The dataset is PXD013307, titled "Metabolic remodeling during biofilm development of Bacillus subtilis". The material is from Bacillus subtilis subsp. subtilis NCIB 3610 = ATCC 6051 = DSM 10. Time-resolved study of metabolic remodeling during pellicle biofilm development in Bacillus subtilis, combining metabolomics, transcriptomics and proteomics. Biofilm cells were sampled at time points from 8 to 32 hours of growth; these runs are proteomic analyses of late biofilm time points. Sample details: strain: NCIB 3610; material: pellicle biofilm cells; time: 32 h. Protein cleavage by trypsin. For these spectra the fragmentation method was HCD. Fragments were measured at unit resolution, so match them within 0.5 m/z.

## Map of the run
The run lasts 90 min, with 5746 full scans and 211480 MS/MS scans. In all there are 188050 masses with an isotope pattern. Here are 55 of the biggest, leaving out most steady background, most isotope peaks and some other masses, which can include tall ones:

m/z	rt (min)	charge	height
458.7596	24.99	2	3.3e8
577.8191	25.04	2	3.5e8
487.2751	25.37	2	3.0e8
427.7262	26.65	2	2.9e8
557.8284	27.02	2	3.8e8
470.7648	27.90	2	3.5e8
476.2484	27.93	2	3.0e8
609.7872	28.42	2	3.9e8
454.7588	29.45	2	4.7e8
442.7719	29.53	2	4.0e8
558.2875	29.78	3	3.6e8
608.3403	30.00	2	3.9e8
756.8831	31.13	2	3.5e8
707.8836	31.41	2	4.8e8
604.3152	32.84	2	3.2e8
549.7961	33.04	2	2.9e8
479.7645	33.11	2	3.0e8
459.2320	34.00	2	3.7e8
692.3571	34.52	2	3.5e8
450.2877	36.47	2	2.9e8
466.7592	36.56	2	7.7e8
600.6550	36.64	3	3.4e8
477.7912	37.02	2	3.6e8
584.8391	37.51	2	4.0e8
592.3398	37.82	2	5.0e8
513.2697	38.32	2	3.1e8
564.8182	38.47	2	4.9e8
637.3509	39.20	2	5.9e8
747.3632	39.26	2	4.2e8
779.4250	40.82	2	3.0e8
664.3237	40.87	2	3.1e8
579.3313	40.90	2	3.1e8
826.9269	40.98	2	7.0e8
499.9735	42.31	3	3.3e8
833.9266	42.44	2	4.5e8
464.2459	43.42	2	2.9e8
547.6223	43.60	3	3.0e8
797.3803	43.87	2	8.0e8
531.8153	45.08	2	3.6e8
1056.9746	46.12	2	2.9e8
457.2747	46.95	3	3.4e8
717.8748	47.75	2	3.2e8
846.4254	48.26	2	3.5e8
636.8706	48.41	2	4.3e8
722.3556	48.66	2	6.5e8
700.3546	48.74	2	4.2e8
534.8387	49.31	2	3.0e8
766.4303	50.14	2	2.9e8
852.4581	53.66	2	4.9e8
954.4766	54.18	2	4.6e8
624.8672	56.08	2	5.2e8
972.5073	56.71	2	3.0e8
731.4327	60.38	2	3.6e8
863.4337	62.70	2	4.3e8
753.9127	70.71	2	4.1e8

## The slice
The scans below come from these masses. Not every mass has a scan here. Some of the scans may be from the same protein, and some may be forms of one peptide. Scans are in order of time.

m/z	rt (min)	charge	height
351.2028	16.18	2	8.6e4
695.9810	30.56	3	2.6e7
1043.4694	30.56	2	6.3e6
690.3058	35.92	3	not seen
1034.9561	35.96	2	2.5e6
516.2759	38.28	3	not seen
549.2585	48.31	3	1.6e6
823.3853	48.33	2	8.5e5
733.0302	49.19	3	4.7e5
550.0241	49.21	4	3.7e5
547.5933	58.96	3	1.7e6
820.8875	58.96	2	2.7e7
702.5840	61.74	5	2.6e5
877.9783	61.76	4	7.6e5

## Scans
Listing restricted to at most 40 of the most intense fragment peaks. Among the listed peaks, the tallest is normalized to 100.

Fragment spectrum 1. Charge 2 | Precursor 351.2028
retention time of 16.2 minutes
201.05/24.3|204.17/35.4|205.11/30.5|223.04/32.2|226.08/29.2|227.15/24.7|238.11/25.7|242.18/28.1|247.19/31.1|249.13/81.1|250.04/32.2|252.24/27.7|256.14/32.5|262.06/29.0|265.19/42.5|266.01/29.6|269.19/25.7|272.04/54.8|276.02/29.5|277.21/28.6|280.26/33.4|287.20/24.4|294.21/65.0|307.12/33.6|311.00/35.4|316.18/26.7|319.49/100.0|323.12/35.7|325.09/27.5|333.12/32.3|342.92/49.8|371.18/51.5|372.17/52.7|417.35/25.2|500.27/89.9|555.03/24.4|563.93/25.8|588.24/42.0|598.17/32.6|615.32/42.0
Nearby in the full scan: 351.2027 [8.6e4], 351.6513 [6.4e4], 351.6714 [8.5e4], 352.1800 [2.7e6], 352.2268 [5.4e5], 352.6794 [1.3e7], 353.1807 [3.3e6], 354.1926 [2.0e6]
Call: none found

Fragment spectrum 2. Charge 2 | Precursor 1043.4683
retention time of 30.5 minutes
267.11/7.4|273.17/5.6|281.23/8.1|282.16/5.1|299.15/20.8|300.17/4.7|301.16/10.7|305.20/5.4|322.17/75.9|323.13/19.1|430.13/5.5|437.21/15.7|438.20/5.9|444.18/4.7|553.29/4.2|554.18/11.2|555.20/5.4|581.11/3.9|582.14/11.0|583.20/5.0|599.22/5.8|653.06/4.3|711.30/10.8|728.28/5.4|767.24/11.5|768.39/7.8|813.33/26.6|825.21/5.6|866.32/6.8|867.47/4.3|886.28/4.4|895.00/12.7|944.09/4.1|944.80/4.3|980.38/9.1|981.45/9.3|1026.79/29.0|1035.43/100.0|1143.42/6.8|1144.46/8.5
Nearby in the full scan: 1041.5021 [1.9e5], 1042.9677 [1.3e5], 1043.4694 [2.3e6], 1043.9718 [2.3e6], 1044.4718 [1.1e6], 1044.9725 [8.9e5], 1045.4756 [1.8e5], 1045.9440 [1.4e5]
Call: QAVYHENTYNVNTDDFR (99%)
From: FMN reductase (NADPH) (nfrA1, P39605)
Matched peaks: p-NH3^2 at 1035.43 | y(2) at 322.17 | y(13)^2 at 813.33 | b(3) at 299.15 | y(3) at 437.21 | y(6) at 767.24 | b(9)^2 at 554.18 | b(5)-NH3 at 582.14 | b(6)-NH3 at 711.30 | y(8) at 980.38 | b(3)-H2O at 281.23 | y(9) at 1143.42 | y(7) at 866.32 | y(3)+i at 438.20 | b(5) at 599.22 | b(7)-NH3 at 825.21 | b(6) at 728.28 | y(2)-NH3 at 305.20 | b(5)-NH3+i at 583.20 | b(4)-H2O at 444.18 | y(7)+i at 867.47 | y(15)^2 at 944.09 | b(5)-H2O at 581.11

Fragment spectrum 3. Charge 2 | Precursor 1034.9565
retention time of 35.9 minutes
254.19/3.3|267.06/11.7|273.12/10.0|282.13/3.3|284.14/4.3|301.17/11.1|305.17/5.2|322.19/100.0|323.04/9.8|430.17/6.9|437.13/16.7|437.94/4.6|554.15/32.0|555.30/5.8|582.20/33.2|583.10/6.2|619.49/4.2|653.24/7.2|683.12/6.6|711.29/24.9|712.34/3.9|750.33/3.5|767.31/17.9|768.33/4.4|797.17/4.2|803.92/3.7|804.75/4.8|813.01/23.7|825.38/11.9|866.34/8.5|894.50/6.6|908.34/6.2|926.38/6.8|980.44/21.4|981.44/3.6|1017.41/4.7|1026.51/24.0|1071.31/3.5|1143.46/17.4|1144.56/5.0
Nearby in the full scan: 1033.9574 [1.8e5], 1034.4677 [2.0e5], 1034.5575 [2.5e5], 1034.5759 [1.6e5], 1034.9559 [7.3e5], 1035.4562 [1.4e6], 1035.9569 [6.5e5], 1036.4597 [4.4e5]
Relative to scan 2, the neutral mass is about 17.02 Da lighter. Recurring here: that scan's y(2), y(3), y(6), y(7), y(8), y(9) and y(13)^2. Shifted by that mass: scan 2's b(3) to 282.13, b(5) to 582.20, b(6) to 711.29.
Call: (pyro)-QAVYHENTYNVNTDDFR (99%)
From: FMN reductase (NADPH) (nfrA1, P39605)
Matched peaks: y(2) at 322.19 | b(5) at 582.20 | b(6) at 711.29 | y(13)^2 at 813.01 | y(8) at 980.44 | y(6) at 767.31 | y(9) at 1143.46 | y(3) at 437.13 | b(7) at 825.38 | y(7) at 866.34 | y(5) at 653.24 | b(8) at 926.38 | y(14)^2 at 894.50 | b(5)+i at 583.10 | b(8)-H2O at 908.34 | y(2)-NH3 at 305.17 | y(9)+i at 1144.56 | y(3)+i at 437.94 | y(6)+i at 768.33 | b(6)+i at 712.34 | y(13)-H2O^2 at 803.92 | y(8)+i at 981.44 | y(6)-NH3 at 750.33 | b(9)-H2O at 1071.31 | a(3) at 254.19 | b(3) at 282.13

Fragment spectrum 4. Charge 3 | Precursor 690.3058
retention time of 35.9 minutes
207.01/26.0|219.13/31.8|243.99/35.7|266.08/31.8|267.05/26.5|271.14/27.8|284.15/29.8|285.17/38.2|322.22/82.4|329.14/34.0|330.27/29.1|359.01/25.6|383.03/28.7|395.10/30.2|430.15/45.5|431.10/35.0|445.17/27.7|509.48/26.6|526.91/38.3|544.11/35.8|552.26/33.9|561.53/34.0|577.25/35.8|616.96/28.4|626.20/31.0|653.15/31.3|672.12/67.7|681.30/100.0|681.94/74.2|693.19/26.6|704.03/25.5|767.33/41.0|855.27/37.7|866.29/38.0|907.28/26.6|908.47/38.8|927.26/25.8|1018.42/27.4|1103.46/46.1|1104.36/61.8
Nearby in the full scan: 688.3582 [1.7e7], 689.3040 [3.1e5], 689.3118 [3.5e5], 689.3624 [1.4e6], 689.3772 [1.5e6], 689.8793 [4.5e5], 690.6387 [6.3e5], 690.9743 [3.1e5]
Same neutral mass as scan 3, in a different charge state and at about the same time. Recurring here: scan 3's y(2), y(5), y(6) and y(7).
Call: (pyro)-QAVYHENTYNVNTDDFR (90%)
From: FMN reductase (NADPH) (nfrA1, P39605)
Matched peaks: y(2) at 322.22 | y(6) at 767.33 | y(7) at 866.29 | y(4) at 552.26 | y(3)^2 at 219.13 | y(5) at 653.15 | b(4) at 445.17

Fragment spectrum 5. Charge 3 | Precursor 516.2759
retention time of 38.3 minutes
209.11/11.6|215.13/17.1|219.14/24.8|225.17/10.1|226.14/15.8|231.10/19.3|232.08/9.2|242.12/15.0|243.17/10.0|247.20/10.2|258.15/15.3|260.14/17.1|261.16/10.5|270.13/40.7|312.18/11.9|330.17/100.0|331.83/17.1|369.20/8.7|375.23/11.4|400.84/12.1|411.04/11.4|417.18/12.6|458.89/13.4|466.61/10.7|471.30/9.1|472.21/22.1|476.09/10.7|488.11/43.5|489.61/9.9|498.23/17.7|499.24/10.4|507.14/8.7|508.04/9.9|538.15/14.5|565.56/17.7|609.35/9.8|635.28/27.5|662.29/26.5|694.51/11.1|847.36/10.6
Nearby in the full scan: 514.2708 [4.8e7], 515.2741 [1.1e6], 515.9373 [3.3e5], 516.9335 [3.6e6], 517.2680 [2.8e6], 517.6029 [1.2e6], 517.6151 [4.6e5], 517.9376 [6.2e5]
Call: ELSVLAGNQPYVEK (90%)
From: FMN reductase (NADPH) (nfrA1, P39605)
Matched peaks: b(3) at 330.17 | y(4)^2 at 270.13 | y(5) at 635.28 | a(2) or b(4)^2 at 215.13 | y(2)-H2O at 258.15 | y(4) at 538.15 | b(3)-H2O at 312.18 | y(3) at 375.23 | b(2)-H2O at 225.17 | y(11)^2 at 609.35

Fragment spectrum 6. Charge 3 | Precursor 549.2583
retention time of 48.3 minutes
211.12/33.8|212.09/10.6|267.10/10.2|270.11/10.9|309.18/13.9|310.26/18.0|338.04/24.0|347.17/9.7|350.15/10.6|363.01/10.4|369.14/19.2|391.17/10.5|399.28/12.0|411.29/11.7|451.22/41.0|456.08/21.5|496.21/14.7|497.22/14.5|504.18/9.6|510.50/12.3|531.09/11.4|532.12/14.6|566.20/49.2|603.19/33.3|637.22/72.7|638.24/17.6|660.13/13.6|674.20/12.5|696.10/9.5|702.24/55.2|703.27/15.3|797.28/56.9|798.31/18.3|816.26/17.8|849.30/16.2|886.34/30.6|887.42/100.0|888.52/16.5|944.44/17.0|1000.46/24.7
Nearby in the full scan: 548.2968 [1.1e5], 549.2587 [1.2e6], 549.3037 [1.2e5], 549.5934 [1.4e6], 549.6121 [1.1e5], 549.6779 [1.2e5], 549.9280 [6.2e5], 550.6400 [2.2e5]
Call: NGHFFVFC(cam)ADLYR (99%)
From: FMN reductase (NADPH) (nfrA1, P39605)
Matched peaks: y(5) at 637.22 | y(6) at 797.28 | b(6) at 702.24 | y(4) at 566.20 | y(3) at 451.22 | b(5) at 603.19 | y(2) at 338.04 | b(4) at 456.08 | y(6)+i at 798.31 | y(5)+i at 638.24 | y(7) at 944.44 | b(7) at 849.30 | b(6)+i at 703.27 | b(8)-H2O^2 at 496.21 | b(9)-NH3^2 or b(9)-H2O^2 at 532.12 | b(3) at 309.18 | y(6)^2 at 399.28

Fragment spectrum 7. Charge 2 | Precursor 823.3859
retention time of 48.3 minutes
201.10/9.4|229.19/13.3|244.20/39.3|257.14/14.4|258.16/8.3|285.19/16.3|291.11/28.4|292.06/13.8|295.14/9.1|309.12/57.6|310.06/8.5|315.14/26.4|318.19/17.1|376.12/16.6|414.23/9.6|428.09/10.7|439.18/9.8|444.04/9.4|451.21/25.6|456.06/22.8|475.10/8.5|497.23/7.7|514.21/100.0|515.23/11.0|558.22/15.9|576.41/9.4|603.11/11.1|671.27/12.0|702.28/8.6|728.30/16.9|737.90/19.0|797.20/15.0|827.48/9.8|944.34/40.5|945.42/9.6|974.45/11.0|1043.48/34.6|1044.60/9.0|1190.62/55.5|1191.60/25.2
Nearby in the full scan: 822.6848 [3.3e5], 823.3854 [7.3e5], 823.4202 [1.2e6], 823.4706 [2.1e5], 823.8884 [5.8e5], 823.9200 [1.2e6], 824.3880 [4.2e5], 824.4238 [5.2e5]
The same neutral mass as scan 6, in a different charge state and at about the same time. Recurring here: that scan's b(3), b(4), b(5), b(6), y(3), y(6) and y(7).
Call: NGHFFVFC(cam)ADLYR (99%)
From: FMN reductase (NADPH) (nfrA1, P39605)
Matched peaks: b(3) at 309.12 | y(9) at 1190.62 | y(7) at 944.34 | y(8) at 1043.48 | b(3)-H2O at 291.11 | y(3) at 451.21 | y(9)+i at 1191.60 | b(4) at 456.06 | y(11)^2 at 737.90 | y(6) at 797.20 | b(5) at 603.11 | a(4) at 428.09 | b(4)-NH3 at 439.18 | y(7)+i at 945.42 | y(8)+i at 1044.60 | b(6) at 702.28

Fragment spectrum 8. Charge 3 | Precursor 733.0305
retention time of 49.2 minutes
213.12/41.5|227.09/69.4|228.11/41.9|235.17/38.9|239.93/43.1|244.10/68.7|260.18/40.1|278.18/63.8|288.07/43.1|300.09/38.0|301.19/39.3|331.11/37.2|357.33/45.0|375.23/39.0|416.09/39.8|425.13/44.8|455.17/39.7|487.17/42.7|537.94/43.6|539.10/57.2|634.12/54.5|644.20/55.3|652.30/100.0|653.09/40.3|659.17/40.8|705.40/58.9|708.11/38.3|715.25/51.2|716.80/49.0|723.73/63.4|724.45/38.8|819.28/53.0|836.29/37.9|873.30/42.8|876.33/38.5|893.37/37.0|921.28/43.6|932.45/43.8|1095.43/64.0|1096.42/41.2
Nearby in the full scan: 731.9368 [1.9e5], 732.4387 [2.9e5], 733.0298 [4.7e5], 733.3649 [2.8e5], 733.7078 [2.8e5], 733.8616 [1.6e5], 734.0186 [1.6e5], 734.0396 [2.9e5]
Call: TNGKREETWSDQILNFMK (90%)
From: FMN reductase (NADPH) (nfrA1, P39605)
Matched peaks: y(5) at 652.30 | y(9) at 1095.43 | y(2) at 278.18 | y(4) at 539.10 | b(12)^2 at 716.80 | y(3) at 425.13 | y(9)+i at 1096.42 | y(7) at 893.37

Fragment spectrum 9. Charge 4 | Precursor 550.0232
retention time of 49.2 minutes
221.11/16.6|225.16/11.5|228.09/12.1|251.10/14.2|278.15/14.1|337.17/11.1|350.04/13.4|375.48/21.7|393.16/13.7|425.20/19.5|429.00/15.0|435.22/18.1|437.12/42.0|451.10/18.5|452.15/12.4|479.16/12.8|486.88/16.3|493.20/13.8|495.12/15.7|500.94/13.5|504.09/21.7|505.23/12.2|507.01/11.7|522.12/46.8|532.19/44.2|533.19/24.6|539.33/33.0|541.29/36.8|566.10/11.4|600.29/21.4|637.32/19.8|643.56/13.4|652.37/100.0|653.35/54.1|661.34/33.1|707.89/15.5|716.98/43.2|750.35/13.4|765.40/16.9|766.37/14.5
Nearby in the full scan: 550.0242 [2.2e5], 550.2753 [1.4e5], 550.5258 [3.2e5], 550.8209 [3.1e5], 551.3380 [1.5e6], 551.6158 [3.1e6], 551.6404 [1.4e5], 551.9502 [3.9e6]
Same neutral mass as scan 8, at another charge and at about the same time. The peaks in common include scan 8's b(12)^2, y(2), y(3), y(4) and y(5).
Call: TNGKREETWSDQILNFMK (90%)
From: FMN reductase (NADPH) (nfrA1, P39605)
Matched peaks: y(5) at 652.37 | y(5)+i at 653.35 | b(12)^2 at 716.98 | y(16)^3 at 661.34 | y(4) at 539.33 | y(3) at 425.20 | y(6) at 765.40 | y(2) at 278.15

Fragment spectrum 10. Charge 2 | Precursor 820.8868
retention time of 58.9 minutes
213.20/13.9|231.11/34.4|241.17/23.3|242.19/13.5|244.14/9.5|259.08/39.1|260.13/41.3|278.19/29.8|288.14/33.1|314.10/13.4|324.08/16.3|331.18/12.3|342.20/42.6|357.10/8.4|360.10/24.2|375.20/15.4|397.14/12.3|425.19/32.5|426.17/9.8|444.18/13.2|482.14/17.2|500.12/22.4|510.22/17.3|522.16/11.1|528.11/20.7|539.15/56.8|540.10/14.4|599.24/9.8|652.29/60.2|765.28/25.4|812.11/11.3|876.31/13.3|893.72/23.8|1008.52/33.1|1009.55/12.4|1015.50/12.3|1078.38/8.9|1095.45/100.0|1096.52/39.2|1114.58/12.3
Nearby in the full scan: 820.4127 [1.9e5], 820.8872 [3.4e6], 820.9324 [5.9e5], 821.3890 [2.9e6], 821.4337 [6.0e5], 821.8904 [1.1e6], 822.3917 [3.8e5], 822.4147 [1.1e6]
Against scan 9, this peptide measures about 556.30 Da lighter. The peaks in common include scan 9's y(2), y(3), y(4), y(5) and y(6).
Call: EETWSDQILNFMK (99%)
From: FMN reductase (NADPH) (nfrA1, P39605)
Matched peaks: y(9) at 1095.45 | y(5) at 652.29 | y(4) at 539.15 | y(2)-H2O at 260.13 | y(9)+i at 1096.52 | b(2) at 259.08 | a(2) at 231.11 | y(8) at 1008.52 | y(3) at 425.19 | y(2) at 278.19 | y(6) at 765.28 | b(3) at 360.10 | b(2)-H2O at 241.17 | b(4)-H2O at 528.11 | y(4)+i at 540.10 | b(7) at 876.31 | y(8)+i at 1009.55 | p-H2O^2 at 812.11 | y(4)-NH3 at 522.16 | y(3)+i at 426.17

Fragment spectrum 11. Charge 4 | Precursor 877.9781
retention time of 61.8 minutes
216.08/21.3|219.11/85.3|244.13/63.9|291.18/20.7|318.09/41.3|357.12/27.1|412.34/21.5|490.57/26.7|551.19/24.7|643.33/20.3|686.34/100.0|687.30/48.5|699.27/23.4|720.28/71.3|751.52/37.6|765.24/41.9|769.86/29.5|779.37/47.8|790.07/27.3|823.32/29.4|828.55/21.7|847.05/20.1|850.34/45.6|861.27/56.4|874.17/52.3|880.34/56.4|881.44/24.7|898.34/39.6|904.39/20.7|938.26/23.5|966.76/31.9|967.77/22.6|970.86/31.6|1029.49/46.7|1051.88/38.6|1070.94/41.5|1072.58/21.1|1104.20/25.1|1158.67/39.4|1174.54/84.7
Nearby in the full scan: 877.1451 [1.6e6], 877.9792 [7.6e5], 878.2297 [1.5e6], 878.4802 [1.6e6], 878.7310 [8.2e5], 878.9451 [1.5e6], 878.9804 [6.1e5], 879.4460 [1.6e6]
Call: NELDKVTEVLQTPDHVLPLFGLAVGHPANLSGK (90%)
From: FMN reductase (NADPH) (nfrA1, P39605)
Matched peaks: y(7) at 686.34 | b(2) at 244.13 | y(9) at 880.34 | y(7)+i at 687.30 | y(30)^3 at 1051.88 | b(17)^2 at 966.76 | y(28)^3 at 970.86 | y(8) at 823.32 | b(3) at 357.12 | y(10)^2 at 490.57 | y(9)+i at 881.44 | b(6) at 699.27 | y(8)^2 at 412.34 | a(2) at 216.08 | y(3) at 291.18 | y(19)^3 at 643.33

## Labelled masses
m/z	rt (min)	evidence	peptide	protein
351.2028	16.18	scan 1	unknown	-
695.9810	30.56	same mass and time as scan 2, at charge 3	QAVYHENTYNVNTDDFR	nfrA1
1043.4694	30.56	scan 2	QAVYHENTYNVNTDDFR	nfrA1
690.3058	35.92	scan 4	(pyro)-QAVYHENTYNVNTDDFR	nfrA1
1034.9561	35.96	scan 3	(pyro)-QAVYHENTYNVNTDDFR	nfrA1
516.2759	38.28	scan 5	ELSVLAGNQPYVEK	nfrA1
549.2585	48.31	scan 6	NGHFFVFC(cam)ADLYR	nfrA1
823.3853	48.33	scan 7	NGHFFVFC(cam)ADLYR	nfrA1
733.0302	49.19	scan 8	TNGKREETWSDQILNFMK	nfrA1
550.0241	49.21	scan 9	TNGKREETWSDQILNFMK	nfrA1
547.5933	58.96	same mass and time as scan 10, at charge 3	EETWSDQILNFMK	nfrA1
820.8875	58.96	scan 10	EETWSDQILNFMK	nfrA1
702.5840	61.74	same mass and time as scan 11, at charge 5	NELDKVTEVLQTPDHVLPLFGLAVGHPANLSGK	nfrA1
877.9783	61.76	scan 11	NELDKVTEVLQTPDHVLPLFGLAVGHPANLSGK	nfrA1

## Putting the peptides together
- Scans 2, 3, 4, 5, 6, 7, 8, 9, 10 and 11: 6 peptides of FMN reductase (NADPH) (nfrA1, P39605). These scans cover residues 59-85, 140-172, 179-195 and 213-230 of its 249 residues.